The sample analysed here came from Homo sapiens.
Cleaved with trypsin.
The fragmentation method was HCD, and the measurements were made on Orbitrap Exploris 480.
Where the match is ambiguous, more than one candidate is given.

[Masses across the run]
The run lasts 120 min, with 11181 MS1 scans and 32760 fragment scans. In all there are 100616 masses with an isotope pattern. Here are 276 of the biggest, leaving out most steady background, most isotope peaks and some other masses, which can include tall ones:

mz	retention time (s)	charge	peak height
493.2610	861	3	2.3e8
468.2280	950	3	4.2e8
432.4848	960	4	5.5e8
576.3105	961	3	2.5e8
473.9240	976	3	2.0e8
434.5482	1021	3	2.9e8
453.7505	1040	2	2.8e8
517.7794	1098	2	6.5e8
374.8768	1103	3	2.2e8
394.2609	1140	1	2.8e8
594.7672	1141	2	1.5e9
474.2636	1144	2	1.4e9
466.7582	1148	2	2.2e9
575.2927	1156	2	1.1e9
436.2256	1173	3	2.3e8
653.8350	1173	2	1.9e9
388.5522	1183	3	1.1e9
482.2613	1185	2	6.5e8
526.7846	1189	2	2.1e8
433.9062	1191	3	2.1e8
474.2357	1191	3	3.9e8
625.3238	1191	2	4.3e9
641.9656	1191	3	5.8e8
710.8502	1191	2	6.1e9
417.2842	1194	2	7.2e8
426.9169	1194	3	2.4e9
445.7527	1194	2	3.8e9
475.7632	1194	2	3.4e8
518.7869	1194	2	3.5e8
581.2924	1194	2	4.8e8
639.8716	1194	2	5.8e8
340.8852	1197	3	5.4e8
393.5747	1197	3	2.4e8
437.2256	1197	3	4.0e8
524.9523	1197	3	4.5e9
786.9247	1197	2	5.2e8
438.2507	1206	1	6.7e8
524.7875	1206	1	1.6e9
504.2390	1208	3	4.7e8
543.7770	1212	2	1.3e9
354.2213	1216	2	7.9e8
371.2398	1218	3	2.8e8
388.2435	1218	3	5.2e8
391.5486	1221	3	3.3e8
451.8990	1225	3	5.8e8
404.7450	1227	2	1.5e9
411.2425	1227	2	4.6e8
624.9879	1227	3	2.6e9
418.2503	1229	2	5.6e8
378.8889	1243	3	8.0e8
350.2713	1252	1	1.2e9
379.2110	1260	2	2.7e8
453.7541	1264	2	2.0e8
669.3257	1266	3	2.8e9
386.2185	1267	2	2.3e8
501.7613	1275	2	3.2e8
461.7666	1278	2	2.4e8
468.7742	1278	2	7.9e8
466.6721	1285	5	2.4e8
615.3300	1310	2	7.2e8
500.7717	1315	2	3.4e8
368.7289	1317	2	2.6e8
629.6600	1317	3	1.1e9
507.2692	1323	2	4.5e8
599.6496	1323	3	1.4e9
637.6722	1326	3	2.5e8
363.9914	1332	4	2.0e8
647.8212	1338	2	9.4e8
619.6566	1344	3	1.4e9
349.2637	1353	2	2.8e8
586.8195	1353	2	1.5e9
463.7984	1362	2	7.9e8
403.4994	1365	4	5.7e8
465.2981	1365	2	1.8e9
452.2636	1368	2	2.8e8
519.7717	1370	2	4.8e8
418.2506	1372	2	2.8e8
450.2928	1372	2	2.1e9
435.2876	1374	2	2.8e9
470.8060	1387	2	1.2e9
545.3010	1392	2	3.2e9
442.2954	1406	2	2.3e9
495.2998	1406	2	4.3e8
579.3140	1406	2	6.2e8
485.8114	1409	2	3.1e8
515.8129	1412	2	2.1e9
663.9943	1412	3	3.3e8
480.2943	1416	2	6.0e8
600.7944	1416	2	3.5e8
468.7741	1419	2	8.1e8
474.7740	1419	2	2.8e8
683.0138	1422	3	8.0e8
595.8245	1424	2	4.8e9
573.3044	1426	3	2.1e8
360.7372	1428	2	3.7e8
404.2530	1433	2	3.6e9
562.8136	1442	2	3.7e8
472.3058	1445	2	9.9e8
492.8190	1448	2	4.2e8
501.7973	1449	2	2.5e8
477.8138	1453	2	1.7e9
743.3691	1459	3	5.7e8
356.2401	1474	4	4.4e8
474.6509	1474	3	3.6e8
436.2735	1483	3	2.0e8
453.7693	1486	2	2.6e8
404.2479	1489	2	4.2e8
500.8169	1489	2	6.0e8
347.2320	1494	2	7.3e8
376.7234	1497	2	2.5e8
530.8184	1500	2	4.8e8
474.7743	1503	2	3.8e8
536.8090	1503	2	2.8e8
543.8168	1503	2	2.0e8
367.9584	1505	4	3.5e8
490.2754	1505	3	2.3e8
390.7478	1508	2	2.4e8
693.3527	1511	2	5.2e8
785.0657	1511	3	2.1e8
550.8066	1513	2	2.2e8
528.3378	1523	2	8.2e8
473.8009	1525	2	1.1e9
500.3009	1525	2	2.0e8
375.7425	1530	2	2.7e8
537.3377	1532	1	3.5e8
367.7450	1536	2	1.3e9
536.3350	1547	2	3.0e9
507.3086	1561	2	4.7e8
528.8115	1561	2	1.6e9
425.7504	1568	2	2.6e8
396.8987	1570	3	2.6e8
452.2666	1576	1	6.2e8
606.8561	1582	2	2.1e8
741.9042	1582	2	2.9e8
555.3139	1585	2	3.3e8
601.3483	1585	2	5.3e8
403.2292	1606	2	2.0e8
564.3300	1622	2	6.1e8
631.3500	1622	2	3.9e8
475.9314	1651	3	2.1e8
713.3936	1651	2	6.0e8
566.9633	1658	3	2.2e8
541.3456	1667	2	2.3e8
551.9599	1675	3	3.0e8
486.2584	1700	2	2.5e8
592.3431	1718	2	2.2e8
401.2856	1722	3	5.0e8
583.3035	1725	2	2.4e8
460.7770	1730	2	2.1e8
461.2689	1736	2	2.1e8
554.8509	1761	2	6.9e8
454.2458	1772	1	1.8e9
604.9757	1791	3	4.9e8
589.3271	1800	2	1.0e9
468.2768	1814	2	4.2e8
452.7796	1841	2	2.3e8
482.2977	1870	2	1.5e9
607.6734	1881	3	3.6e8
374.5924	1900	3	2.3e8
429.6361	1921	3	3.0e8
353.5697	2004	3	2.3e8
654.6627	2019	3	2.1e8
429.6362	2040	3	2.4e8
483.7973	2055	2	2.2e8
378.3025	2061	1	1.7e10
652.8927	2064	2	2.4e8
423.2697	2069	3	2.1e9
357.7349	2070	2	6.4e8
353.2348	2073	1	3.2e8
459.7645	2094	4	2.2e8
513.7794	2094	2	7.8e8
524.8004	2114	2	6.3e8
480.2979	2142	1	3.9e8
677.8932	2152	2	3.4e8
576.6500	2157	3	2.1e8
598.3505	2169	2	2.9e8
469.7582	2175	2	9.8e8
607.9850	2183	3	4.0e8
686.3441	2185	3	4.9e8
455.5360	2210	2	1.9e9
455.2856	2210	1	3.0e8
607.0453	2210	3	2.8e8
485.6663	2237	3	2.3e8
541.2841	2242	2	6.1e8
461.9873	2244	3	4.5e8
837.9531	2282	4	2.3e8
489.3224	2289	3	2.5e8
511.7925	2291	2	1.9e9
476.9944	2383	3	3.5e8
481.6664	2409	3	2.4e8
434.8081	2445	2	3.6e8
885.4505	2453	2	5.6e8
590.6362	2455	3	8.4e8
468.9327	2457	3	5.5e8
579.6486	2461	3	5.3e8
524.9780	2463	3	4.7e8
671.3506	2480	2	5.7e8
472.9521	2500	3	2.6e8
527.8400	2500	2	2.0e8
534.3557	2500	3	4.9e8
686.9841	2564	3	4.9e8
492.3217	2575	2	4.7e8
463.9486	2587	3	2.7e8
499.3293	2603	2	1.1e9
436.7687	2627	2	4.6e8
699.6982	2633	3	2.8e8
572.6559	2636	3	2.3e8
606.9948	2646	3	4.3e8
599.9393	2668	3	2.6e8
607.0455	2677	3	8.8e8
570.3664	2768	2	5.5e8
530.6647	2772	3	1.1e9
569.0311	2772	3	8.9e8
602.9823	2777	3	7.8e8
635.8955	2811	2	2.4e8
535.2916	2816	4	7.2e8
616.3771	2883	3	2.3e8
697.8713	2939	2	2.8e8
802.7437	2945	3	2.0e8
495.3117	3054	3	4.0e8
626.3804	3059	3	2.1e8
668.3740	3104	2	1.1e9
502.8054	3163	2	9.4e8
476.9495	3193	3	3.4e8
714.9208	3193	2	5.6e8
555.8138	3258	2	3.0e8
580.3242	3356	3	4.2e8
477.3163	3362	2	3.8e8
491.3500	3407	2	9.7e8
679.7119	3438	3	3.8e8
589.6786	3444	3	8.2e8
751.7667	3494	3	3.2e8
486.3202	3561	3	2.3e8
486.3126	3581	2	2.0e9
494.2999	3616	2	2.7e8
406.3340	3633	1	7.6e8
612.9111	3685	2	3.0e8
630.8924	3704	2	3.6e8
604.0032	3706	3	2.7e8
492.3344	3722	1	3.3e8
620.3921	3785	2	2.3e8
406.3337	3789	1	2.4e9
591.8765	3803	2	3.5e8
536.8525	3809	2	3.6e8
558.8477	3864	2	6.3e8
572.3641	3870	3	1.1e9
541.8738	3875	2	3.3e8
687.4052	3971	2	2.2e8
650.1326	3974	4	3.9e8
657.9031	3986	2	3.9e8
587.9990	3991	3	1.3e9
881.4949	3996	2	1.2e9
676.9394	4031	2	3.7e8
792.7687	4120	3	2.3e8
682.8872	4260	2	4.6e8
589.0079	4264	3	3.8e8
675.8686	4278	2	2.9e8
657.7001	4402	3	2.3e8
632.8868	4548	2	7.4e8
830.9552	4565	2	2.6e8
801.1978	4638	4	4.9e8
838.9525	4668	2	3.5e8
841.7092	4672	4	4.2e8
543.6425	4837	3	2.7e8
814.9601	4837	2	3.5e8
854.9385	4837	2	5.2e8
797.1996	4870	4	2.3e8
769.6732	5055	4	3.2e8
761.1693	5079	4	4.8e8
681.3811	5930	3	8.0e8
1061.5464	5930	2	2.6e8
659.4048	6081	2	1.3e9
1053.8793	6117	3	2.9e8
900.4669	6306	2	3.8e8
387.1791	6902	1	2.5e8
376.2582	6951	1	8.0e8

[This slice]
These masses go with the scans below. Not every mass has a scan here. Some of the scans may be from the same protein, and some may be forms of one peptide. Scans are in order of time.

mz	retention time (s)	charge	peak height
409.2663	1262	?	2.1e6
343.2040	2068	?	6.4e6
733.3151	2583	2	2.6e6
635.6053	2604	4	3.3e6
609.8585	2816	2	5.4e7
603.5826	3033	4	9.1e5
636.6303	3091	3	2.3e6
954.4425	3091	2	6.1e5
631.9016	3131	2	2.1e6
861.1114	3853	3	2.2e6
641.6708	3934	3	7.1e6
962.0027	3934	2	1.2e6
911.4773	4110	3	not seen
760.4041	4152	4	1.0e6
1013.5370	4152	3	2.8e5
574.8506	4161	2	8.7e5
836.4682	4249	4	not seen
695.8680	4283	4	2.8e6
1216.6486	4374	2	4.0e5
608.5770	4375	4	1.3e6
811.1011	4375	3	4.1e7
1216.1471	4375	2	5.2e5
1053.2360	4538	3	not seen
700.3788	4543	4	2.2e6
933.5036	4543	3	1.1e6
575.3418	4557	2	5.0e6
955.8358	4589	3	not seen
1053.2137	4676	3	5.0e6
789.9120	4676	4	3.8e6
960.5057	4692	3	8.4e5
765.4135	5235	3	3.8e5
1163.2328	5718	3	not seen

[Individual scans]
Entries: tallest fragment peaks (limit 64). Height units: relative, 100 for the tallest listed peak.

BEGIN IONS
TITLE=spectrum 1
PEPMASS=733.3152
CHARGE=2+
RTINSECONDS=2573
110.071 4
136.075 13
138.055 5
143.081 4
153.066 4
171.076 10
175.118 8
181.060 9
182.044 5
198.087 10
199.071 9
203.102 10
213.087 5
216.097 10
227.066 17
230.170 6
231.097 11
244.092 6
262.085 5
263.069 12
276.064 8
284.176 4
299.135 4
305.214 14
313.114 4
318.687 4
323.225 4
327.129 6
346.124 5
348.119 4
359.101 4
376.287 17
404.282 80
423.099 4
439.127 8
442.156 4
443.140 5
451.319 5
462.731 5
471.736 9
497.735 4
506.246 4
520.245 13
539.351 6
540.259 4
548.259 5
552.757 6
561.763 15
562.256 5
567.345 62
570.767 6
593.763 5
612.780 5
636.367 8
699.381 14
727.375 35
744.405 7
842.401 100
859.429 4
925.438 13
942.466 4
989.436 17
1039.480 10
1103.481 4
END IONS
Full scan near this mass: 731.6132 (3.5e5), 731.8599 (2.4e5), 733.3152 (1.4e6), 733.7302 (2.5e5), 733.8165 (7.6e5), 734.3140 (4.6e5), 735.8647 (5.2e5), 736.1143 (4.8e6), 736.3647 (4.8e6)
Assignment: (+304.21)-VYC(+57.02)DM(+15.99)NTEN
P(correct): 98%
Other candidates: none close
Protein: Fibrinogen beta chain (FGB, P02675)
Ions assigned: b1 at 404.282, b2 at 567.345, b3 at 727.375, b4 at 842.401, b5 at 989.436, b6 at 1103.481, y2-H2O at 244.092, y3-NH3 at 346.124, b5-CH4SO at 925.438, b6-CH4SO at 1039.480, a1 at 376.287, a2 at 539.351, a3 at 699.381, internal NT-H2O at 198.087, internal TE-CO at 203.102, internal TE-H2O at 213.087, internal NT at 216.097, internal TE at 231.097, internal M(+15.99)N at 262.085, internal DM(+15.99) at 263.069, internal C(+57.02)D at 276.064, internal C(+57.02)DM(+15.99) at 423.099, internal YC(+57.02)D at 439.127, Imm-Y at 136.075, cleaved tag at 305.214

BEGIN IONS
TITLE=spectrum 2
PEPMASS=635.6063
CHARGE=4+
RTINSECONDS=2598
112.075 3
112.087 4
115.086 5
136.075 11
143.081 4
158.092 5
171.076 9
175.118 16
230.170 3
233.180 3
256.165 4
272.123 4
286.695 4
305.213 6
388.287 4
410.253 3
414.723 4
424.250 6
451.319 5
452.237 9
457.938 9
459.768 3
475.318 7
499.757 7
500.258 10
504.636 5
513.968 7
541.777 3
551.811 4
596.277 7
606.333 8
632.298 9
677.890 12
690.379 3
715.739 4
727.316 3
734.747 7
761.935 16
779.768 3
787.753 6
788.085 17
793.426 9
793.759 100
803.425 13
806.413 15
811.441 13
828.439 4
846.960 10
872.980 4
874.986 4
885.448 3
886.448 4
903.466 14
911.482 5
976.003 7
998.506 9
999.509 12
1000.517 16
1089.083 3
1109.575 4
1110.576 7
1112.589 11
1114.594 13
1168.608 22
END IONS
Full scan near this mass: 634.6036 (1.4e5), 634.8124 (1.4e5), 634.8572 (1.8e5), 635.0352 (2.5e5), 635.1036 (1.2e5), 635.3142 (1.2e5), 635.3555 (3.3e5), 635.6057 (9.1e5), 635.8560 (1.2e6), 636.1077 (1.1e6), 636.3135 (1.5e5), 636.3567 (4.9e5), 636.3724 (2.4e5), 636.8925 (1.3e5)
Assignment: (+304.21)-KREEAPSLRPAPPPISGGGYR
P(correct): 70%
Other candidates: K(+304.21)REEAPSLRPAPPPISGGGYR (confidence 25%)
The peaks do not settle the modification site.
Protein: Fibrinogen beta chain (FGB, P02675)
Ions assigned under the best match: y1 at 175.118, y6 at 596.277, y8 at 806.413, y9 at 903.466, y9++ at 452.237, y10 at 1000.517, y12 at 1168.608, y16++ at 811.441, y17++ at 846.960, y18++ at 911.482, y19++ at 976.003, b4++ at 424.250, b5++ at 459.768, b7++ at 551.811, b9+++ at 457.938, b11+++ at 513.968, b18+++ at 715.739, b19+++ at 734.747, y1-NH3 at 158.092, y9-H2O at 885.448, b2-NH3++ at 286.695, b9-NH3++ at 677.890, b11-NH3++ at 761.935, Imm-R-NH3 at 112.087, Imm-Y at 136.075, cleaved tag at 305.213, y9-H2O M+1 at 886.448

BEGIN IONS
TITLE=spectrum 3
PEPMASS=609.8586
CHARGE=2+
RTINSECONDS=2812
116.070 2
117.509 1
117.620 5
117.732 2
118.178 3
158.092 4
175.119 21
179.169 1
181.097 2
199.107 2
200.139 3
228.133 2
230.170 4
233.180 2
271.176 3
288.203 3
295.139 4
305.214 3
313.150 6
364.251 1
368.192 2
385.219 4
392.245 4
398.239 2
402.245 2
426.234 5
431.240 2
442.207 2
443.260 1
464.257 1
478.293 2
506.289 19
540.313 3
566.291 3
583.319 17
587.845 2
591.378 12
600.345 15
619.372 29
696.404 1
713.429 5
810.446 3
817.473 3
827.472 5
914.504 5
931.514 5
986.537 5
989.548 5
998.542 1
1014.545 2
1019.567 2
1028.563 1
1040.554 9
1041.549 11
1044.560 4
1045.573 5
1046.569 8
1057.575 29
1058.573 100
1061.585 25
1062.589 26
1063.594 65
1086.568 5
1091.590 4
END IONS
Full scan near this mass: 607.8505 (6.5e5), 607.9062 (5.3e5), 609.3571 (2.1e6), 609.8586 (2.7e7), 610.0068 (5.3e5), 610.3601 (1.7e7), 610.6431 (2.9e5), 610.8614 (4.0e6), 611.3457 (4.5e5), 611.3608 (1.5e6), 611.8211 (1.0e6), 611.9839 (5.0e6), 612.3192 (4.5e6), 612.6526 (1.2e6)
Assignment: (+304.21)-SNIPTNLR
P(correct): 99%
Other candidates: none close
Protein: Fibrinogen beta chain (FGB, P02675)
Ions assigned: y1 at 175.119, y2 at 288.203, y3 at 402.245, y5 at 600.345, y6 at 713.429, y7 at 827.472, b1 at 392.245, b2 at 506.289, b3 at 619.372, b5 at 817.473, b6 at 931.514, y1-NH3 at 158.092, y2-NH3 at 271.176, y3-NH3 at 385.219, y5-NH3 at 583.319, y6-NH3 at 696.404, y7-NH3 at 810.446, a1 at 364.251, a2 at 478.293, a3 at 591.378, internal PTN-H2O at 295.139, internal PTN at 313.150, internal NIPT at 426.234, cleaved tag at 305.214

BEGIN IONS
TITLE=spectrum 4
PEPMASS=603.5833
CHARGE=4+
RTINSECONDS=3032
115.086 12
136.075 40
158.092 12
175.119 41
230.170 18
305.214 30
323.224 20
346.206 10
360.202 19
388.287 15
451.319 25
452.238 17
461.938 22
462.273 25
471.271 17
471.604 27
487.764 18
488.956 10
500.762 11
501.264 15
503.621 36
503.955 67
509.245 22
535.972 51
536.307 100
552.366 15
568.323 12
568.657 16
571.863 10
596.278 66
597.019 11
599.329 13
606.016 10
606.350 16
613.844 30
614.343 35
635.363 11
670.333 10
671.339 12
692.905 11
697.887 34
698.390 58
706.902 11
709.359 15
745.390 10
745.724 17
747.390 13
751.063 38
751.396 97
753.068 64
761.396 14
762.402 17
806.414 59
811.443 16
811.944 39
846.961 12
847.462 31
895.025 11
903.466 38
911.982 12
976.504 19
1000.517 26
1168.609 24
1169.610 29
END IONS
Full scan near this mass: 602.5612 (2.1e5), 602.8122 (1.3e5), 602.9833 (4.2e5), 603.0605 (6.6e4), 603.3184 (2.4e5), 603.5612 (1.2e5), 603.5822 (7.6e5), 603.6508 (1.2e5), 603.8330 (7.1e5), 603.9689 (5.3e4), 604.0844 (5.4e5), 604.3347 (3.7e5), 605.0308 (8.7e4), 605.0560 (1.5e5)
Assignment: (+304.21)-REEAPSLRPAPPPISGGGYR
P(correct): 99%
Other candidates: none close
Protein: Fibrinogen beta chain (FGB, P02675)
Ions assigned: y1 at 175.119, y5 at 509.245, y6 at 596.278, y7 at 709.359, y8 at 806.414, y9 at 903.466, y9++ at 452.238, y10 at 1000.517, y10++ at 500.762, y12 at 1168.609, y16++ at 811.443, y17++ at 846.961, b3++ at 360.202, b6++ at 487.764, b10+++ at 471.271, b11+++ at 503.621, b12+++ at 535.972, b13+++ at 568.323, b14+++ at 606.016, y1-NH3 at 158.092, b8-NH3++ at 613.844, b10-NH3++ at 697.887, parent-NH3++++ at 599.329, Imm-Y at 136.075, cleaved tag at 305.214, b10+++ M+1 at 471.604, b13+++ M+1 at 568.657, b14+++ M+1 at 606.350, b8-NH3++ M+1 at 614.343, b10-NH3++ M+1 at 698.390, y12 M+1 at 1169.610

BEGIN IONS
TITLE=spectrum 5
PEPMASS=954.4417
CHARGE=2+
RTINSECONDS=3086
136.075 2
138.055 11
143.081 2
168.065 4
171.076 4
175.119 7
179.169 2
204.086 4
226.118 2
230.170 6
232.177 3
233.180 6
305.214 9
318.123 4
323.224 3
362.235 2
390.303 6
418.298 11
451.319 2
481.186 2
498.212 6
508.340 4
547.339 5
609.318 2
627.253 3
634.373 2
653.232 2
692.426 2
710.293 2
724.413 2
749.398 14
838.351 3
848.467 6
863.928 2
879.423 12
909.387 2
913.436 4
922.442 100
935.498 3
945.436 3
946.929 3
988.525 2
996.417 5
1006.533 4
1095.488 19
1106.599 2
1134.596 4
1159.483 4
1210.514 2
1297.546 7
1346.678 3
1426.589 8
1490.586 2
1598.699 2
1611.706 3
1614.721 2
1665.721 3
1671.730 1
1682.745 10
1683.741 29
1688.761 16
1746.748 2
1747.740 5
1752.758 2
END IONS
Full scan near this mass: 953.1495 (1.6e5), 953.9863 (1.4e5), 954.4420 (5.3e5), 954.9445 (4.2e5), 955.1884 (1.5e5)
Assignment: (+304.21)-LESDVSAQM(+15.99)EYC(+57.02)R
P(correct): 99%
Other candidates: none close
Protein: Fibrinogen beta chain (FGB, P02675)
Ions assigned: y1 at 175.119, y3 at 498.212, y4 at 627.253, y9 at 1159.483, y12 at 1490.586, b1 at 418.298, b2 at 547.339, b3 at 634.373, b4 at 749.398, b5 at 848.467, b6 at 935.498, b7 at 1006.533, b8 at 1134.596, y2-NH3 at 318.123, y3-NH3 at 481.186, y5-CH4SO at 710.293, y6-CH4SO at 838.351, y7-CH4SO at 909.387, y8-CH4SO at 996.417, y9-CH4SO at 1095.488, y10-CH4SO at 1210.514, y11-CH4SO at 1297.546, y12-CH4SO at 1426.589, b7-H2O at 988.525, b10-CH4SO at 1346.678, a1 at 390.303, a8 at 1106.599, parent-CH4SO++ at 922.442, parent-H2O++ at 945.436, Imm-Y at 136.075, cleaved tag at 305.214

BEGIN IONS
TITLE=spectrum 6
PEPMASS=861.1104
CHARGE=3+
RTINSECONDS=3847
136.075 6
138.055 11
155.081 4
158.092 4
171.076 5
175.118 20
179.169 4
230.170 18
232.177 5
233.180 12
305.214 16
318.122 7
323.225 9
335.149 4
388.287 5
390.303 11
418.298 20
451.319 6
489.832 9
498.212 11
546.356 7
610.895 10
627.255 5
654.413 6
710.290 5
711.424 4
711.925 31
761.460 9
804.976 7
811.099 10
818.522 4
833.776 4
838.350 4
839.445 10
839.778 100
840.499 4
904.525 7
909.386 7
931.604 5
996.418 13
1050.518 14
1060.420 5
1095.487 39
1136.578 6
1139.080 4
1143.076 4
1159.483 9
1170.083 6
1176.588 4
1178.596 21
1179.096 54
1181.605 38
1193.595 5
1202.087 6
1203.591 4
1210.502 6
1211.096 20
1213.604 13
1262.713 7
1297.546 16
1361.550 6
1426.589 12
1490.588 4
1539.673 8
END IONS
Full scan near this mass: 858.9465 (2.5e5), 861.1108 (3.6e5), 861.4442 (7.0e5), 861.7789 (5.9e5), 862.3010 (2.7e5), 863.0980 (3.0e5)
Against scan 5, this peptide measures about 673.44 Da heavier. Recurring here: scan 5's b1, y1, y3, y4, y9 and y12.
Assignment: (+304.21)-IQK(+304.21)LESDVSAQM(+15.99)EYC(+57.02)R
P(correct): 99%
Other candidates: none close
Protein: Fibrinogen beta chain (FGB, P02675)
Ions assigned: y1 at 175.118, y2 at 335.149, y3 at 498.212, y4 at 627.255, y8 at 1060.420, y9 at 1159.483, y11 at 1361.550, y12 at 1490.588, b1 at 418.298, b2 at 546.356, b3++ at 489.832, b5++ at 610.895, b6++ at 654.413, b7++ at 711.925, b8++ at 761.460, b9++ at 804.976, b10++ at 840.499, b11++ at 904.525, y1-NH3 at 158.092, y2-NH3 at 318.122, y5-CH4SO at 710.290, y6-CH4SO at 838.350, y7-CH4SO at 909.386, y8-CH4SO at 996.418, y9-CH4SO at 1095.487, y11-CH4SO at 1297.546, y12-CH4SO at 1426.589, y13-CH4SO at 1539.673, a1 at 390.303, parent-CH4SO+++ at 839.778, Imm-Y at 136.075, cleaved tag at 305.214

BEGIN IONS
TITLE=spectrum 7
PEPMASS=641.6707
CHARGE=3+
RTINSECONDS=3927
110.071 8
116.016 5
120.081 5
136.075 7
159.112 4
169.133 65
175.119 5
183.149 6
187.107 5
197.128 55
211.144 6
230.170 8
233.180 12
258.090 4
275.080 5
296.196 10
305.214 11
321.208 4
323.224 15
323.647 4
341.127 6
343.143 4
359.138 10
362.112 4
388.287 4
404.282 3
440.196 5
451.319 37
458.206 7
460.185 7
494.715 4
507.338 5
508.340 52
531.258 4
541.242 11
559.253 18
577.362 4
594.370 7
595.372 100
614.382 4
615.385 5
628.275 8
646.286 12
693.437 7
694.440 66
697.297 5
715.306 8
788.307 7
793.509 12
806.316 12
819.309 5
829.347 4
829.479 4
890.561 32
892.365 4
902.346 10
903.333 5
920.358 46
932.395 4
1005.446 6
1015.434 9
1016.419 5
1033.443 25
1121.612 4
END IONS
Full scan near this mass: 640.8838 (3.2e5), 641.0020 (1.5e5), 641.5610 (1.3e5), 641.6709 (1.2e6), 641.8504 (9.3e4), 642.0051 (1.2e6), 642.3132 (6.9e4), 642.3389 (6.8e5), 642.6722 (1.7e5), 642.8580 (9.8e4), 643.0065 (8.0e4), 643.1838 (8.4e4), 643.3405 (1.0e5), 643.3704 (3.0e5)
Assignment: TPC(+57.02)TVSC(+57.02)NIPVVSGK(+304.21)
P(correct): 99%
Other candidates: none close
Protein: Fibrinogen beta chain (FGB, P02675)
Ions assigned: y1 at 451.319, y2 at 508.340, y3 at 595.372, y4 at 694.440, y5 at 793.509, y6 at 890.561, b3 at 359.138, b4 at 460.185, b5 at 559.253, b6 at 646.286, b7 at 806.316, b8 at 920.358, b9 at 1033.443, y3-H2O at 577.362, b3-H2O at 341.127, b5-H2O at 541.242, b6-H2O at 628.275, b7-H2O at 788.307, b8-H2O at 902.346, b8-NH3 at 903.333, b9-H2O at 1015.434, b9-NH3 at 1016.419, a5 at 531.258, a8 at 892.365, a9 at 1005.446, internal VS-CO at 159.112, internal PV-CO at 169.133, internal IP-CO at 183.149, internal VS at 187.107, internal PV at 197.128, internal IP at 211.144, internal PC(+57.02) at 258.090, internal C(+57.02)N at 275.080, internal PVV at 296.196, internal SC(+57.02)N at 362.112, internal PC(+57.02)TV at 458.206, cleaved tag at 305.214

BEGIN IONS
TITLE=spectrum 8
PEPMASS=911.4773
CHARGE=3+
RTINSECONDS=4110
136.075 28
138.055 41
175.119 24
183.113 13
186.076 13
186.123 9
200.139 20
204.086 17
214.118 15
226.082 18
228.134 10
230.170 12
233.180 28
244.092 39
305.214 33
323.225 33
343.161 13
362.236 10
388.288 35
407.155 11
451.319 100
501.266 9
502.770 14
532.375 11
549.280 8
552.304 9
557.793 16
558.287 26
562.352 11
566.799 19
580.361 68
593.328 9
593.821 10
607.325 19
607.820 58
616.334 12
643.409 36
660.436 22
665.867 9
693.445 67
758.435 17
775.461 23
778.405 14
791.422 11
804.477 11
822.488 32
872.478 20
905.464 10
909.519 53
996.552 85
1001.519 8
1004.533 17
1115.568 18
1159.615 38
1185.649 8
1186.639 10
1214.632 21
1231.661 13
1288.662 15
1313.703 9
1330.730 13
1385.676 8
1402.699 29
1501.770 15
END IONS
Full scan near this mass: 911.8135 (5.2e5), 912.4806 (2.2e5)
Assignment: QVK(+304.21)DNENVVNEYSSELEK(+304.21)
P(correct): 99%
Other candidates: none close
Protein: Fibrinogen beta chain (FGB, P02675)
Ions assigned: y1 at 451.319, y2 at 580.361, y3 at 693.445, y4 at 822.488, y5 at 909.519, y6 at 996.552, y7 at 1159.615, y8 at 1288.662, y9 at 1402.699, y10 at 1501.770, b2 at 228.134, b3 at 660.436, b4 at 775.461, b7++ at 566.799, b8 at 1231.661, b8++ at 616.334, b9 at 1330.730, b9++ at 665.867, y2-H2O at 562.352, y4-H2O at 804.477, y9-NH3 at 1385.676, b3-NH3 at 643.409, b4-NH3 at 758.435, b5-NH3 at 872.478, b6-NH3 at 1001.519, b6-NH3++ at 501.266, b7-NH3 at 1115.568, b7-H2O++ at 557.793, b7-NH3++ at 558.287, b8-NH3 at 1214.632, b8-H2O++ at 607.325, b8-NH3++ at 607.820, b9-NH3 at 1313.703, b11-H2O++ at 778.405, a2 at 200.139, internal NV-CO at 186.123, internal NV at 214.118, internal NE-H2O at 226.082, internal NE at 244.092, internal ENV at 343.161, internal NEY at 407.155, internal VK(+304.21) at 532.375, internal K(+304.21)DNE at 791.422, Imm-Y at 136.075, cleaved tag at 305.214

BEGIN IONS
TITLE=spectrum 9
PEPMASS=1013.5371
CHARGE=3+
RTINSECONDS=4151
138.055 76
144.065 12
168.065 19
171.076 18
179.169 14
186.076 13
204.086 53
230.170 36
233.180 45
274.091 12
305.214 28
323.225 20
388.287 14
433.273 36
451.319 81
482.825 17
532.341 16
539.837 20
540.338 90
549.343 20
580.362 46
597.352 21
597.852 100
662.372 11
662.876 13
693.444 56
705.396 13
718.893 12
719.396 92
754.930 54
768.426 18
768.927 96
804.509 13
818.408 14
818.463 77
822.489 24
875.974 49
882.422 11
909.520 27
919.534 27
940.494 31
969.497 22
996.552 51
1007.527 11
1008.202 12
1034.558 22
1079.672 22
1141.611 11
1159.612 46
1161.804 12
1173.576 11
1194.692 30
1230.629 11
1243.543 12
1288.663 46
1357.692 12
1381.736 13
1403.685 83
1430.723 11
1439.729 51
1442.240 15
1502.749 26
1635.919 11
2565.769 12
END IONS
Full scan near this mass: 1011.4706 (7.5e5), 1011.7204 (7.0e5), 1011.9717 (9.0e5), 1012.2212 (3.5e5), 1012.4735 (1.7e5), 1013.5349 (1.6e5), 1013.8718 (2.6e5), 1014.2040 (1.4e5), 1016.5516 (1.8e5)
Compared with scan 8, the neutral mass is about 306.18 Da heavier. The peaks in common include scan 8's y1, y2, y3, y4, y5, y6, y7 and y8.
Assignment: (+304.21)-QVK(+304.21)DN(+0.98)ENVVN(+0.98)EYSSELEK(+304.21)
P(correct): 99%
Other candidates: none close
Protein: Fibrinogen beta chain (FGB, P02675)
Ions assigned: y1 at 451.319, y2 at 580.362, y3 at 693.444, y4 at 822.489, y5 at 909.520, y6 at 996.552, y7 at 1159.612, y8 at 1288.663, y9 at 1403.685, y10 at 1502.749, b1 at 433.273, b2 at 532.341, b3++ at 482.825, b4 at 1079.672, b4++ at 540.338, b5 at 1194.692, b5++ at 597.852, b6++ at 662.372, b7++ at 719.396, b8++ at 768.927, b9 at 1635.919, b9++ at 818.463, b10++ at 875.974, b11++ at 940.494, b15++ at 1173.576, y7-H2O at 1141.611, parent-H2O+++ at 1007.527, cleaved tag at 305.214, b6++ M+1 at 662.876

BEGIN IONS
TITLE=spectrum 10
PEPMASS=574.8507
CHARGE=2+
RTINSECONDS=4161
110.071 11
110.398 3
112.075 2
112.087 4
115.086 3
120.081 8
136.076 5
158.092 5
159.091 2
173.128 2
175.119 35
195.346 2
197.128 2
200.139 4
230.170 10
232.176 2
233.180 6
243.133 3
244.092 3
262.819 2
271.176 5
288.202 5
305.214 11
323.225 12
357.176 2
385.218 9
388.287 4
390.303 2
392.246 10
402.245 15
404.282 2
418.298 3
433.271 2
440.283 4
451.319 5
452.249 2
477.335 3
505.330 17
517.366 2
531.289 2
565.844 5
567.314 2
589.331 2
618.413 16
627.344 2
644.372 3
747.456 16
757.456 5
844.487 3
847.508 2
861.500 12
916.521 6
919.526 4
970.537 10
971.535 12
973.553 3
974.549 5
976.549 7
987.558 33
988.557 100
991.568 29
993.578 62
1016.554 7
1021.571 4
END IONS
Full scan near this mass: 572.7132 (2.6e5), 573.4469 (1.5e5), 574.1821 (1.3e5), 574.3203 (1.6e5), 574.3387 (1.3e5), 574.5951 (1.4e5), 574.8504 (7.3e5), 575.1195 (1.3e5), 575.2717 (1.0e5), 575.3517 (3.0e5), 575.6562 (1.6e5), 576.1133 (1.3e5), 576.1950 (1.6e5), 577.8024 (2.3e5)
Assignment: (+304.21)-SILENLR
P(correct): 99%
Other candidates: none close
Protein: Fibrinogen beta chain (FGB, P02675)
Ions assigned: y1 at 175.119, y2 at 288.202, y3 at 402.245, y4 at 531.289, y5 at 644.372, y6 at 757.456, b1 at 392.246, b2 at 505.330, b3 at 618.413, b4 at 747.456, b5 at 861.500, y1-NH3 at 158.092, y2-NH3 at 271.176, y3-NH3 at 385.218, y5-NH3 at 627.344, a2 at 477.335, parent-H2O++ at 565.844, internal LEN at 357.176, Imm-R-NH3 at 112.087, cleaved tag at 305.214

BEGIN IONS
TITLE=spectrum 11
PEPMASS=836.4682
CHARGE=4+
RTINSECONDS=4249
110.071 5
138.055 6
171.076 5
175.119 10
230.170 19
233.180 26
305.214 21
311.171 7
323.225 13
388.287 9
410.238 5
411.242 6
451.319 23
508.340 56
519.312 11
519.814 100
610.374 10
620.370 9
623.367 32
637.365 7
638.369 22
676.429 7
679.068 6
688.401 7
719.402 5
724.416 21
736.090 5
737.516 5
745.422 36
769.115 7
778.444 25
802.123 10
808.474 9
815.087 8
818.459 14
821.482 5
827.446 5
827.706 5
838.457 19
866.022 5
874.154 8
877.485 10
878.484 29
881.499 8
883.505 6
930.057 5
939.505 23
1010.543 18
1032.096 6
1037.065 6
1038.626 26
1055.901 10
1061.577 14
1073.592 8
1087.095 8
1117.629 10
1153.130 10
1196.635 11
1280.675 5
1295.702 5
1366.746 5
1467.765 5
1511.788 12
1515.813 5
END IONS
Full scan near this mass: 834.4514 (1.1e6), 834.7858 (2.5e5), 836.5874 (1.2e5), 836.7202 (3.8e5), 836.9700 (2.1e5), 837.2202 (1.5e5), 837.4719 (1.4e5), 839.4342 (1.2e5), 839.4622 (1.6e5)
Assignment: (+304.21)-K(+304.21)WDPYK(+304.21)QGFGNVATNTDGK(+304.21)
P(correct): 99%
Other candidates: none close
Protein: Fibrinogen beta chain (FGB, P02675)
Ions assigned: y1 at 451.319, y2 at 508.340, y3 at 623.367, y4 at 724.416, y5 at 838.457, y6 at 939.505, y7 at 1010.543, y10 at 1280.675, y16++ at 1153.130, b1 at 737.516, b3 at 1038.626, b3++ at 519.814, b6++ at 866.022, b7++ at 930.057, b7+++ at 620.370, b9++ at 1032.096, b9+++ at 688.401, b11++ at 1117.629, b11+++ at 745.422, b12+++ at 778.444, b13+++ at 802.123, internal PYK(+304.21)Q at 821.482, cleaved tag at 305.214

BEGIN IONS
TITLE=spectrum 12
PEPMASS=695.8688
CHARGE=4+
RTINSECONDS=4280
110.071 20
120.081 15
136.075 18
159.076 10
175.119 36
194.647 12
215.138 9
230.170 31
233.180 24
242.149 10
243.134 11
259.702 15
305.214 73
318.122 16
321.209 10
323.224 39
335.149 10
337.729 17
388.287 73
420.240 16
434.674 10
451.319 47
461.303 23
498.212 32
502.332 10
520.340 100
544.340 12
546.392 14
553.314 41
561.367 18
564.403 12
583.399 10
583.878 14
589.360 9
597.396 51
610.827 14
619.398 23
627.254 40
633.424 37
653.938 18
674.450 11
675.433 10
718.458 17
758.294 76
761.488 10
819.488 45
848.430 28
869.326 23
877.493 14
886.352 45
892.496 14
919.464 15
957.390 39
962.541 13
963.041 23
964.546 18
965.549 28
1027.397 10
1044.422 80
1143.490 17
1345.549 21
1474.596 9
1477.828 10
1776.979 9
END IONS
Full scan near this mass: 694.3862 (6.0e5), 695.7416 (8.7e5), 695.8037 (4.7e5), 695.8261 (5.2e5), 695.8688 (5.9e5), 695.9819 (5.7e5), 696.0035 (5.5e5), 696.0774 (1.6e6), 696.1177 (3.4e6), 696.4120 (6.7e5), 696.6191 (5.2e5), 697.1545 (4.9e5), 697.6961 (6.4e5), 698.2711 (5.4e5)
Compared with scan 6, this peptide measures about 199.14 Da heavier. Shared peaks include that scan's y1, y2, y3 and y4.
Assignment: SK(+304.21)IQK(+304.21)LESDVSAQMEYC(+57.02)R
P(correct): 98%
Other candidates: none close
Protein: Fibrinogen beta chain (FGB, P02675)
Ions assigned: y1 at 175.119, y2 at 335.149, y3 at 498.212, y4 at 627.254, y5 at 758.294, y6 at 886.352, y7 at 957.390, y8 at 1044.422, y9 at 1143.490, y11 at 1345.549, y12 at 1474.596, b2 at 520.340, b3 at 633.424, b4 at 761.488, b5++ at 597.396, b6++ at 653.938, b7++ at 718.458, b9++ at 819.488, y2-NH3 at 318.122, y6-NH3 at 869.326, y6-H2O++ at 434.674, y8-NH3 at 1027.397, b2-H2O at 502.332, internal SA at 159.076, internal LE-CO at 215.138, internal IQ at 242.149, internal LE at 243.134, internal K(+304.21)I at 546.392, internal QK(+304.21) at 561.367, internal K(+304.21)IQ at 674.450, internal K(+304.21)LE at 675.433, Imm-Y at 136.075, cleaved tag at 305.214

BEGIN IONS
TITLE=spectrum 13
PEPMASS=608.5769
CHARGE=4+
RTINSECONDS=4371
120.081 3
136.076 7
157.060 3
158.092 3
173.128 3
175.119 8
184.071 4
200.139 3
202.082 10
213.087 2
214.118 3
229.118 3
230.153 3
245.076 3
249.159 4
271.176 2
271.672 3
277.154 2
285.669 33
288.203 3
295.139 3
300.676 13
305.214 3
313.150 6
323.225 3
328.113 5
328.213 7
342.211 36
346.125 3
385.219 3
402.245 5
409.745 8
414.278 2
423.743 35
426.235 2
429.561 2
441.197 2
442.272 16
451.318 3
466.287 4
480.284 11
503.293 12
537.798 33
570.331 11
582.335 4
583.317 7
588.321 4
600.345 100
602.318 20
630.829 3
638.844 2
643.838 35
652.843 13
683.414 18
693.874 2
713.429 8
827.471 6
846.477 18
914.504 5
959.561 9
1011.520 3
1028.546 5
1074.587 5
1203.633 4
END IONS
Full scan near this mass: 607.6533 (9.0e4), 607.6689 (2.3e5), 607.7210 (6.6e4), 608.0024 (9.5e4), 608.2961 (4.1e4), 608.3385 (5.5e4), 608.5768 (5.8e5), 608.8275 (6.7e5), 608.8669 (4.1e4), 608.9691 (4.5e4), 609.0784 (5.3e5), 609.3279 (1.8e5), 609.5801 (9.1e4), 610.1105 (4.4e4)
Against scan 3, this peptide measures about 1212.58 Da heavier. Recurring here: that scan's y1, y2, y3, y5, y6 and y7.
Assignment: (+304.21)-HQLYIDETVNSNIPTNLR
P(correct): 99%
Other candidates: none close
Protein: Fibrinogen beta chain (FGB, P02675)
Ions assigned: y1 at 175.119, y2 at 288.203, y3 at 402.245, y4 at 503.293, y5 at 600.345, y5++ at 300.676, y6 at 713.429, y7 at 827.471, y8 at 914.504, y9 at 1028.546, b1 at 442.272, b2 at 570.331, b2++ at 285.669, b3 at 683.414, b3++ at 342.211, b4 at 846.477, b4++ at 423.743, b5 at 959.561, b5++ at 480.284, b6 at 1074.587, b6++ at 537.798, b7 at 1203.633, b7++ at 602.318, b8++ at 652.843, y1-NH3 at 158.092, y2-NH3 at 271.176, y3-NH3 at 385.219, y5-H2O at 582.335, y5-NH3 at 583.317, y9-NH3 at 1011.520, b2-NH3++ at 277.154, b8-H2O++ at 643.838, a1 at 414.278, internal NS-H2O at 184.071, internal NS at 202.082, internal VN at 214.118, internal ID at 229.118, internal DE at 245.076, internal PTN-H2O at 295.139, internal PTN at 313.150, internal DET-H2O at 328.113, internal DET at 346.125, internal NIPT at 426.235, Imm-Y at 136.076, cleaved tag at 305.214

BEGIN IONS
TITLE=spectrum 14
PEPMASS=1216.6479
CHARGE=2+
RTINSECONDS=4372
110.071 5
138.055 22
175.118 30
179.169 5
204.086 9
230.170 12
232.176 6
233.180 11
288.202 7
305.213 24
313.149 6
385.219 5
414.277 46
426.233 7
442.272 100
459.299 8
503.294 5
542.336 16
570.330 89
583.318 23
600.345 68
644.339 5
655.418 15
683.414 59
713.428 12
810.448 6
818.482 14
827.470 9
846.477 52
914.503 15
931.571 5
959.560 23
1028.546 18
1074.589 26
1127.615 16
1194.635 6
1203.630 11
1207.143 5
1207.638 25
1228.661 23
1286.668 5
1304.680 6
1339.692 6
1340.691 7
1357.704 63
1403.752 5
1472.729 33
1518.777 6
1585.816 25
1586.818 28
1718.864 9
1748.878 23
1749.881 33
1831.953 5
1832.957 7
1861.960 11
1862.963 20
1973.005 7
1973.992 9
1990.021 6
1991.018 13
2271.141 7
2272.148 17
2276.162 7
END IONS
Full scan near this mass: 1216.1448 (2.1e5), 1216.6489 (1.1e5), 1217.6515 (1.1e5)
Assignment: (+304.21)-HQLYIDETVNSNIPTNLR with an M+1 precursor
P(correct): 99%
Other candidates: none close
Protein: Fibrinogen beta chain (FGB, P02675)
Ions assigned: y1 at 175.118, y2 at 288.202, y4 at 503.294, y5 at 600.345, y6 at 713.428, y7 at 827.470, y8 at 914.503, y9 at 1028.546, y10 at 1127.615, y11 at 1228.661, y12 at 1357.704, y13 at 1472.729, y14 at 1585.816, y15 at 1748.878, y16 at 1861.960, y17 at 1990.021, b1 at 442.272, b2 at 570.330, b3 at 683.414, b4 at 846.477, b5 at 959.560, b6 at 1074.589, b7 at 1203.630, b8 at 1304.680, b9 at 1403.752, b12 at 1718.864, b13 at 1831.953, y3-NH3 at 385.219, y5-NH3 at 583.318, y7-NH3 at 810.448, y12-H2O at 1339.692, y17-NH3 at 1973.005, b8-H2O at 1286.668, b11-H2O at 1586.818, a1 at 414.277, a2 at 542.336, a3 at 655.418, a4 at 818.482, a5 at 931.571, parent-H2O++ at 1207.143, parent-NH3++ at 1207.638, internal PTN at 313.149, internal NIPT at 426.233, Imm-H at 110.071, cleaved tag at 305.213, y12-H2O M+1 at 1340.691, y15 M+1 at 1749.881, b13 M+1 at 1832.957, y16 M+1 at 1862.963, y17 M+1 at 1991.018

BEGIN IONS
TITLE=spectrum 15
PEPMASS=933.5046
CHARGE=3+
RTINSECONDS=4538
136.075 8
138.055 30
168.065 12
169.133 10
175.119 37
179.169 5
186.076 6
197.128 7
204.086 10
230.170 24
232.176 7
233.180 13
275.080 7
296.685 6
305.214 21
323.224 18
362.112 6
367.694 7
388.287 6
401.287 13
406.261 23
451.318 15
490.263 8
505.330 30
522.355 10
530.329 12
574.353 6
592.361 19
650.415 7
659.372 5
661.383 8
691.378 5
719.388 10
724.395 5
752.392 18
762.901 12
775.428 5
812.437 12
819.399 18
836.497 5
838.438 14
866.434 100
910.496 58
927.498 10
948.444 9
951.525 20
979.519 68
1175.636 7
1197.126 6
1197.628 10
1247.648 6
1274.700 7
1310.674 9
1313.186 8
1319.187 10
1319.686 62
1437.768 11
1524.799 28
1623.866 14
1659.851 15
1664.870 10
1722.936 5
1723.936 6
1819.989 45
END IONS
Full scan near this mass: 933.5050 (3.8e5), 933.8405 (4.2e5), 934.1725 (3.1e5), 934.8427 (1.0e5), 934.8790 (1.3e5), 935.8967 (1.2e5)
Assignment: (+304.21)-TVSC(+57.02)NIPVVSGK(+304.21)EC(+57.02)EEIIR
P(correct): 99%
Other candidates: none close
Protein: Fibrinogen beta chain (FGB, P02675)
Ions assigned: y1 at 175.119, y3 at 401.287, y4 at 530.329, y5 at 659.372, y6 at 819.399, y7 at 948.444, y9 at 1437.768, y9++ at 719.388, y10 at 1524.799, y10++ at 762.901, y11 at 1623.866, y11++ at 812.437, y12 at 1722.936, y13 at 1819.989, y13++ at 910.496, y18++ at 1197.126, b1 at 406.261, b2 at 505.330, b3 at 592.361, b4 at 752.392, b5 at 866.434, b6 at 979.519, b8 at 1175.636, b9 at 1274.700, b3-H2O at 574.353, b17-NH3++ at 1247.648, a4 at 724.395, a5 at 838.438, a6 at 951.525, parent-H2O+++ at 927.498, internal PV-CO at 169.133, internal PV at 197.128, internal C(+57.02)N at 275.080, internal SC(+57.02)N at 362.112, cleaved tag at 305.214, y18++ M+1 at 1197.628, y12 M+1 at 1723.936

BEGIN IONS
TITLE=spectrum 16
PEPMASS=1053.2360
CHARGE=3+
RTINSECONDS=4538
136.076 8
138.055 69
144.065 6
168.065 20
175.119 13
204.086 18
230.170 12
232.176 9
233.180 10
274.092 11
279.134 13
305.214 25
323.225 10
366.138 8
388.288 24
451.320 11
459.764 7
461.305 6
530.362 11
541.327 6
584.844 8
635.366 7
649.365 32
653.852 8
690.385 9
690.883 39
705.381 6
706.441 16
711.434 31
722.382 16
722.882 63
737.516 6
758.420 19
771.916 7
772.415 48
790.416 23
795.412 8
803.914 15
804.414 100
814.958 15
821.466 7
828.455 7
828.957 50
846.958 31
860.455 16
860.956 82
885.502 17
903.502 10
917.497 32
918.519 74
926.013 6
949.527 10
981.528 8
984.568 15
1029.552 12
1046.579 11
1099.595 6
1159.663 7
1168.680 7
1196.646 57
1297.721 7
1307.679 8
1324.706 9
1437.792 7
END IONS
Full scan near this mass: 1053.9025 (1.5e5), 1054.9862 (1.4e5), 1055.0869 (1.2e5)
Assignment: (+304.21)-K(+304.21)GGETSEM(+15.99)YLIQPDSSVK(+304.21)PY
P(correct): 99%
Other candidates: none close
Protein: Fibrinogen beta chain (FGB, P02675)
Ions assigned: y2 at 279.134, y3 at 711.434, y6 at 984.568, y7 at 1099.595, y8 at 1196.646, y9 at 1324.706, y10 at 1437.792, b1 at 737.516, b5++ at 541.327, b6 at 1168.680, b6++ at 584.844, b7 at 1297.721, b7++ at 649.365, b8++ at 722.882, b9++ at 804.414, b10++ at 860.956, b11++ at 917.497, b12++ at 981.528, y9-NH3 at 1307.679, y9-H2O++ at 653.852, b9-H2O++ at 795.412, internal K(+304.21)P at 530.362, internal SSVK(+304.21) at 706.441, internal PDSSVK(+304.21) at 918.519, Imm-Y at 136.076, cleaved tag at 305.214

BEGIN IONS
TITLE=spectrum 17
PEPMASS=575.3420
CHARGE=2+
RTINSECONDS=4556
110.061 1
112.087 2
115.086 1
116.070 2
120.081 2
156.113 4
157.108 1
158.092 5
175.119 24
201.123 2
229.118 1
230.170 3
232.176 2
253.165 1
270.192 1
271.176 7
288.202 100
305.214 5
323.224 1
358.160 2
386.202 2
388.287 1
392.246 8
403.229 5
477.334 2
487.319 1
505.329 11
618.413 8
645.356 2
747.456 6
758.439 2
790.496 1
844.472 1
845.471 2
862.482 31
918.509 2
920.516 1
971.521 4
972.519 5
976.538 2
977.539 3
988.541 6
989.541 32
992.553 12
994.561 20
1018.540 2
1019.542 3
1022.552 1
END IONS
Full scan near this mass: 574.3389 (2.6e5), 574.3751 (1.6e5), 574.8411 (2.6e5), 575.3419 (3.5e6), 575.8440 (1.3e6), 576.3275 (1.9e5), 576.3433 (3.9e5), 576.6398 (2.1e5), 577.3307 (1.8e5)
Compared with scan 10, this peptide measures about 0.98 Da heavier. The peaks in common include that scan's b1, b2, b3, b4, y1 and y2. Moved by the same mass: that scan's b5 to 862.482, y3 to 403.229, y5 to 645.356, y6 to 758.439.
Assignment: (+304.21)-SILEN(+0.98)LR
P(correct): 95%
Other candidates: (+304.21)-SLLEDIR (confidence 5%)
Another sequence also explains some of the peaks.
Protein: Fibrinogen beta chain (FGB, P02675)
Ions assigned under the best match: y1 at 175.119, y2 at 288.202, y3 at 403.229, y5 at 645.356, y6 at 758.439, b1 at 392.246, b2 at 505.329, b3 at 618.413, b4 at 747.456, b5 at 862.482, y1-H2O at 157.108, y1-NH3 at 158.092, y2-H2O at 270.192, y2-NH3 at 271.176, y3-NH3 at 386.202, b2-H2O at 487.319, b5-H2O at 844.472, a2 at 477.334, internal N(+0.98)L-CO at 201.123, internal N(+0.98)L at 229.118, internal LEN(+0.98) at 358.160, Imm-R-NH3 at 112.087, cleaved tag at 305.214

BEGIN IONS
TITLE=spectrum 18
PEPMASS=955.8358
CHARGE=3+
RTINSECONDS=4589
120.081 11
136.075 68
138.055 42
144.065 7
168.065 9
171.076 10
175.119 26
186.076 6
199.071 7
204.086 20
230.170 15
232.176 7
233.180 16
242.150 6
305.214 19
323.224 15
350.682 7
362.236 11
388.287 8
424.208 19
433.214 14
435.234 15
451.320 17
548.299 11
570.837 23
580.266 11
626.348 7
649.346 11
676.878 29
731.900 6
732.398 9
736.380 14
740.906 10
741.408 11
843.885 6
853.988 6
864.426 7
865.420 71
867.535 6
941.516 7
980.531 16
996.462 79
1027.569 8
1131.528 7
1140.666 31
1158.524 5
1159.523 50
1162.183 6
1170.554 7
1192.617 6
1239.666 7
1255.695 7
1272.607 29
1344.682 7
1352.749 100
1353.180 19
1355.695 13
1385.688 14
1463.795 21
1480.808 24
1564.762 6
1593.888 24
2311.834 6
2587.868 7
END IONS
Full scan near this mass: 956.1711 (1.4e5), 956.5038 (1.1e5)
Assignment: (+304.21)-GGETSEMYLIQPDSSVK(+304.21)PYR
P(correct): 99%
Other candidates: none close
Protein: Fibrinogen beta chain (FGB, P02675)
Ions assigned: y1 at 175.119, y3 at 435.234, y4 at 867.535, y7 at 1140.666, y7++ at 570.837, y8 at 1255.695, y9 at 1352.749, y9++ at 676.878, y10 at 1480.808, y10++ at 740.906, y11 at 1593.888, y12++ at 853.988, b1 at 362.236, b3 at 548.299, b4 at 649.346, b5 at 736.380, b6 at 865.420, b7 at 996.462, b8 at 1159.523, b9 at 1272.607, b10 at 1385.688, y10-H2O++ at 731.900, y10-NH3++ at 732.398, a8 at 1131.528, internal IQ at 242.150, Imm-Y at 136.075, cleaved tag at 305.214, y10++ M+1 at 741.408

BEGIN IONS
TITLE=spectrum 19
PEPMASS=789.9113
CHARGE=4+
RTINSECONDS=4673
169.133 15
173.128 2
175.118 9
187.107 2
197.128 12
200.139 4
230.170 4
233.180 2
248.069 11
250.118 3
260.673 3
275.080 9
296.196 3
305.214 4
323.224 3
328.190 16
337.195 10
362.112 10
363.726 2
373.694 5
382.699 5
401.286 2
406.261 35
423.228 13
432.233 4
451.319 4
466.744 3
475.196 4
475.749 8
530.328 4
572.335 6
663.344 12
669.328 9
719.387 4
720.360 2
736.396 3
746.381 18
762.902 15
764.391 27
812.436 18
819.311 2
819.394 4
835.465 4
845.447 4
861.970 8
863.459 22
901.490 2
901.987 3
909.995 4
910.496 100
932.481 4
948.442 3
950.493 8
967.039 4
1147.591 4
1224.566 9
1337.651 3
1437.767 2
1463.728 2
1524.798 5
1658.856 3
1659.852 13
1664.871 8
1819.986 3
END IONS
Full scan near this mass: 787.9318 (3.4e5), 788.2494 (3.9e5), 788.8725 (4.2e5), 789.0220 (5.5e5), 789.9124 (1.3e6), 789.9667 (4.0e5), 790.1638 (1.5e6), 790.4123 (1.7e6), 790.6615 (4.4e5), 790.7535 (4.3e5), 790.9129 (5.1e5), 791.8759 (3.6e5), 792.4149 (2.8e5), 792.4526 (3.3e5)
Relative to scan 15, the neutral mass is about 358.12 Da heavier. Shared peaks include that scan's y7, y9, y9++, y10, y10++, y11++, y13 and y13++. Moved by the same mass: scan 15's b2 to 863.459 (b5 here), b3 to 950.493 (b6 here), b5 to 1224.566 (b8 here), b6 to 1337.651 (b9 here).
Assignment: (+304.21)-TPC(+57.02)TVSC(+57.02)NIPVVSGK(+304.21)EC(+57.02)EEIIR
P(correct): 99%
Other candidates: none close
Protein: Fibrinogen beta chain (FGB, P02675)
Ions assigned: y1 at 175.118, y3 at 401.286, y4 at 530.328, y6 at 819.394, y7 at 948.442, y9 at 1437.767, y9++ at 719.387, y10 at 1524.798, y10++ at 762.902, y11++ at 812.436, y12++ at 861.970, y13 at 1819.986, y13++ at 910.496, y14++ at 967.039, y17++ at 1147.591, b1 at 406.261, b3 at 663.344, b4 at 764.391, b5 at 863.459, b6 at 950.493, b8 at 1224.566, b9 at 1337.651, y13-H2O++ at 901.490, y13-NH3++ at 901.987, b4-H2O at 746.381, b5-H2O at 845.447, b6-H2O at 932.481, a4 at 736.396, a5 at 835.465, internal PV-CO at 169.133, internal VS at 187.107, internal PV at 197.128, internal SC(+57.02) at 248.069, internal C(+57.02)N at 275.080, internal PVV at 296.196, internal SC(+57.02)N at 362.112, internal SC(+57.02)NI at 475.196, cleaved tag at 305.214

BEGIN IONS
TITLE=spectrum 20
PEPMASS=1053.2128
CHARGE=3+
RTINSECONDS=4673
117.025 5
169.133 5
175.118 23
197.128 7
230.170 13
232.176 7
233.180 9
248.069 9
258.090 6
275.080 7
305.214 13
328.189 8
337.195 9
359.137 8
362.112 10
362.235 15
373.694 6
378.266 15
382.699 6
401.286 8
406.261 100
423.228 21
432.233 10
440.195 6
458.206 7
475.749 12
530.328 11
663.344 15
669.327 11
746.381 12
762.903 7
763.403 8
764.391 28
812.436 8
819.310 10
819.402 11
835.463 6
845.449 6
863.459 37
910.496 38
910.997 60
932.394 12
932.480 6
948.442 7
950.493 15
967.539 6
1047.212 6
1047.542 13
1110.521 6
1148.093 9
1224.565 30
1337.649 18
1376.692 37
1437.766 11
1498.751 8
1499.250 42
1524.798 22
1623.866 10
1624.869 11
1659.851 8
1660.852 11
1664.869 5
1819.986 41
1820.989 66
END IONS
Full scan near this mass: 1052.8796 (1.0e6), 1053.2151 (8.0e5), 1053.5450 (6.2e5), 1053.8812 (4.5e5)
Assignment: (+304.21)-TPC(+57.02)TVSC(+57.02)NIPVVSGK(+304.21)EC(+57.02)EEIIR with an M+1 precursor
P(correct): 90%
Other candidates: none close
Protein: Fibrinogen beta chain (FGB, P02675)
Ions assigned: y1 at 175.118, y3 at 401.286, y4 at 530.328, y6 at 819.402, y7 at 948.442, y9 at 1437.766, y10 at 1524.798, y10++ at 762.903, y11 at 1623.866, y11++ at 812.436, y13 at 1819.986, y13++ at 910.496, b1 at 406.261, b3 at 663.344, b4 at 764.391, b5 at 863.459, b6 at 950.493, b7 at 1110.521, b8 at 1224.565, b9 at 1337.649, b4-H2O at 746.381, b5-H2O at 845.449, b6-H2O at 932.480, a1 at 378.266, a5 at 835.463, parent-NH3+++ at 1047.212, internal PV-CO at 169.133, internal PV at 197.128, internal SC(+57.02) at 248.069, internal PC(+57.02) at 258.090, internal C(+57.02)N at 275.080, internal PC(+57.02)T at 359.137, internal SC(+57.02)N at 362.112, internal PC(+57.02)TV at 458.206, cleaved tag at 305.214, y10++ M+1 at 763.403, y13++ M+1 at 910.997, parent-NH3+++ M+1 at 1047.542, y11 M+1 at 1624.869, y13 M+1 at 1820.989

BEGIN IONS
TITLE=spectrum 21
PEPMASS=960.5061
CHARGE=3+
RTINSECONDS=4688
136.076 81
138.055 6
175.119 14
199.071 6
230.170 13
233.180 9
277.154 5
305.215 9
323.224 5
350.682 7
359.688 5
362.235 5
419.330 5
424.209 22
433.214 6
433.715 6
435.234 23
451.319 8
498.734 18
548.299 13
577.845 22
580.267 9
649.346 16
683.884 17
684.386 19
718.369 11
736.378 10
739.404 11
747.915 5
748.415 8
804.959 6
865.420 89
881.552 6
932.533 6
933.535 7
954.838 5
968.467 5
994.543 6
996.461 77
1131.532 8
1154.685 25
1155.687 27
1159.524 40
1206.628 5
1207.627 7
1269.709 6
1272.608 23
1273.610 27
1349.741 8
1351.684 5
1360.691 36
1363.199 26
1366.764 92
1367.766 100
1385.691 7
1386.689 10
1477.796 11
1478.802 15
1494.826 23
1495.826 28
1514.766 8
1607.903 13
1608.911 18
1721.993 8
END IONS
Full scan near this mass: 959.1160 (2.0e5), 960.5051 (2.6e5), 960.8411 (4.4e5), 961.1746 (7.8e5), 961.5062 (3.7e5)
Assignment: unidentified

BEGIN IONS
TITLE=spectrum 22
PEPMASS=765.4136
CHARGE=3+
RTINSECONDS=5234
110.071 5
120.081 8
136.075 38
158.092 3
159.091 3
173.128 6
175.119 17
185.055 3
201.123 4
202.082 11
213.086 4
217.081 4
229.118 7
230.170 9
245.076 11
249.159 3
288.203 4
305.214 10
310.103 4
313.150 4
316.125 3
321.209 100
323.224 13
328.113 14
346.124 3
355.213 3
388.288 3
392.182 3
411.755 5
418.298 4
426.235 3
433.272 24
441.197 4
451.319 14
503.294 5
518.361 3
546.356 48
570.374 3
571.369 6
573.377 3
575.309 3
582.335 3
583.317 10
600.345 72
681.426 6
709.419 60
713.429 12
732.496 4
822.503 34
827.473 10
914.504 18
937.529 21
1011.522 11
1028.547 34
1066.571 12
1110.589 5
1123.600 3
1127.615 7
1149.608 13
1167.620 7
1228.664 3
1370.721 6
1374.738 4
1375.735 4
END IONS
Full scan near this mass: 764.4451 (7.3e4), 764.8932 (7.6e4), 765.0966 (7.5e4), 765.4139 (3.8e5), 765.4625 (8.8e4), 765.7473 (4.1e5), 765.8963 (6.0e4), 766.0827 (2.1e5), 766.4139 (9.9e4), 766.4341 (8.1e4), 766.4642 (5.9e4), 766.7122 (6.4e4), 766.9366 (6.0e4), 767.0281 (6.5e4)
Compared with scan 13, the neutral mass is about 137.06 Da lighter. The peaks in common include scan 13's y1, y2, y4, y5, y6, y7, y8 and y9. Shifted by that mass: scan 13's b2 to 433.272 (b1 here), b3 to 546.356 (b2 here), b4 to 709.419 (b3 here), b5 to 822.503 (b4 here), b6 to 937.529 (b5 here).
Assignment: (+304.21)-QLYIDETVNSNIPTNLR
P(correct): 99%
Other candidates: none close
Protein: Fibrinogen beta chain (FGB, P02675)
Ions assigned: y1 at 175.119, y2 at 288.203, y4 at 503.294, y5 at 600.345, y6 at 713.429, y7 at 827.473, y8 at 914.504, y9 at 1028.547, y10 at 1127.615, y11 at 1228.664, b1 at 433.272, b2 at 546.356, b3 at 709.419, b4 at 822.503, b5 at 937.529, b6 at 1066.571, b7 at 1167.620, y1-NH3 at 158.092, y5-H2O at 582.335, y5-NH3 at 583.317, y9-NH3 at 1011.522, y10-NH3 at 1110.589, b7-H2O at 1149.608, a2 at 518.361, a3 at 681.426, internal TV-CO at 173.128, internal TV at 201.123, internal NS at 202.082, internal DE-CO at 217.081, internal ID at 229.118, internal DE at 245.076, internal PTN at 313.150, internal NSN at 316.125, internal DET-H2O at 328.113, internal DET at 346.124, internal YID at 392.182, internal NIPT at 426.235, Imm-Y at 136.075, cleaved tag at 305.214

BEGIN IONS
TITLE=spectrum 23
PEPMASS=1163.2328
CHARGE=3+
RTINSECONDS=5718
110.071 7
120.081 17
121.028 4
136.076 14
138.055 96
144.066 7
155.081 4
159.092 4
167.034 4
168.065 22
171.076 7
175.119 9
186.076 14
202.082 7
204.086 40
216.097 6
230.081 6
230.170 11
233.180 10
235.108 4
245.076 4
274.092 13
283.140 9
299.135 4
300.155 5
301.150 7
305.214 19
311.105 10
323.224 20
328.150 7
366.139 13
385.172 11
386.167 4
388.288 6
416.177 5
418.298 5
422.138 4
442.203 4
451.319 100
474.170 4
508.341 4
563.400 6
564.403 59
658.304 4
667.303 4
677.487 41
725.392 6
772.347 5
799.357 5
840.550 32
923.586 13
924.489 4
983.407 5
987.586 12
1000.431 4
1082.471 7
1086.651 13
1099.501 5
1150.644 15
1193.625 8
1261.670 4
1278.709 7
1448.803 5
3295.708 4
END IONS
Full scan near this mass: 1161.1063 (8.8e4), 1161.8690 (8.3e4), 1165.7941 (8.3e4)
Assignment: NSVDELNNNVEAVSQTSSSSFQYM(+15.99)YLLK(+304.21)
P(correct): 99%
Other candidates: none close
Protein: Fibrinogen beta chain (FGB, P02675)
Ions assigned: y1 at 451.319, y2 at 564.403, y3 at 677.487, y4 at 840.550, y5 at 987.586, y6 at 1150.644, y7 at 1278.709, b2 at 202.082, b3 at 301.150, b4 at 416.177, b6 at 658.304, b7 at 772.347, b9 at 1000.431, b10 at 1099.501, y5-CH4SO at 923.586, y6-CH4SO at 1086.651, y7-NH3 at 1261.670, y9-CH4SO at 1448.803, b3-H2O at 283.140, b9-NH3 at 983.407, b10-NH3 at 1082.471, internal SQ at 216.097, internal SF at 235.108, internal DE at 245.076, internal VEA at 300.155, internal YM(+15.99) at 311.105, internal NNNV at 442.203, internal YM(+15.99)Y at 474.170, Imm-F at 120.081, Imm-Y at 136.076, cleaved tag at 305.214

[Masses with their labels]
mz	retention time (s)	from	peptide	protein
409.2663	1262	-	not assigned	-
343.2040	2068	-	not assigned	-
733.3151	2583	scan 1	(+304.21)-VYC(+57.02)DM(+15.99)NTEN	FGB
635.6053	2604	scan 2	(+304.21)-KREEAPSLRPAPPPISGGGYR (site uncertain)	FGB
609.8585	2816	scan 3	(+304.21)-SNIPTNLR	FGB
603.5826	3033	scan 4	(+304.21)-REEAPSLRPAPPPISGGGYR	FGB
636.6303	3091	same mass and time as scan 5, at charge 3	(+304.21)-LESDVSAQM(+15.99)EYC(+57.02)R	FGB
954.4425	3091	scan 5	(+304.21)-LESDVSAQM(+15.99)EYC(+57.02)R	FGB
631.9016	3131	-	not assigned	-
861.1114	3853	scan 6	(+304.21)-IQK(+304.21)LESDVSAQM(+15.99)EYC(+57.02)R	FGB
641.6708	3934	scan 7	TPC(+57.02)TVSC(+57.02)NIPVVSGK(+304.21)	FGB
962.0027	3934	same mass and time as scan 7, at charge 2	TPC(+57.02)TVSC(+57.02)NIPVVSGK(+304.21)	FGB
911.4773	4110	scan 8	QVK(+304.21)DNENVVNEYSSELEK(+304.21)	FGB
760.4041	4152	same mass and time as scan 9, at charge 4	(+304.21)-QVK(+304.21)DN(+0.98)ENVVN(+0.98)EYSSELEK(+304.21)	FGB
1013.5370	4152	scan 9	(+304.21)-QVK(+304.21)DN(+0.98)ENVVN(+0.98)EYSSELEK(+304.21)	FGB
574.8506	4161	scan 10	(+304.21)-SILENLR	FGB
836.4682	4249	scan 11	(+304.21)-K(+304.21)WDPYK(+304.21)QGFGNVATNTDGK(+304.21)	FGB
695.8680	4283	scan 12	SK(+304.21)IQK(+304.21)LESDVSAQMEYC(+57.02)R	FGB
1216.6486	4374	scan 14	(+304.21)-HQLYIDETVNSNIPTNLR with an M+1 precursor	FGB
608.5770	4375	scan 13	(+304.21)-HQLYIDETVNSNIPTNLR	FGB
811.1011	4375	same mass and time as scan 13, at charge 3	(+304.21)-HQLYIDETVNSNIPTNLR	FGB
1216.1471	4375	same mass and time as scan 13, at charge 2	(+304.21)-HQLYIDETVNSNIPTNLR	FGB
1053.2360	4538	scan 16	(+304.21)-K(+304.21)GGETSEM(+15.99)YLIQPDSSVK(+304.21)PY	FGB
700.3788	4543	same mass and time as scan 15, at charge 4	(+304.21)-TVSC(+57.02)NIPVVSGK(+304.21)EC(+57.02)EEIIR	FGB
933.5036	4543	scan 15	(+304.21)-TVSC(+57.02)NIPVVSGK(+304.21)EC(+57.02)EEIIR	FGB
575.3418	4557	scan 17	(+304.21)-SILEN(+0.98)LR	FGB
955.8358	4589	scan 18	(+304.21)-GGETSEMYLIQPDSSVK(+304.21)PYR	FGB
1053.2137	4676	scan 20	(+304.21)-TPC(+57.02)TVSC(+57.02)NIPVVSGK(+304.21)EC(+57.02)EEIIR with an M+1 precursor	FGB
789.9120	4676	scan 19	(+304.21)-TPC(+57.02)TVSC(+57.02)NIPVVSGK(+304.21)EC(+57.02)EEIIR	FGB
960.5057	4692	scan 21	not assigned	-
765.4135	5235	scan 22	(+304.21)-QLYIDETVNSNIPTNLR	FGB
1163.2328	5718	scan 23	NSVDELNNNVEAVSQTSSSSFQYM(+15.99)YLLK(+304.21)	FGB

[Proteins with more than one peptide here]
- Scans 1, 2, 3, 4, 5, 6, 7, 8, 9, 10, 11, 12, 13, 14, 15, 16, 17, 18, 19, 20, 22 and 23: 18 peptides of Fibrinogen beta chain (FGB, P02675). These scans cover residues 52-72, 125-152, 161-196, 200-276 and 295-313 of its 491 residues.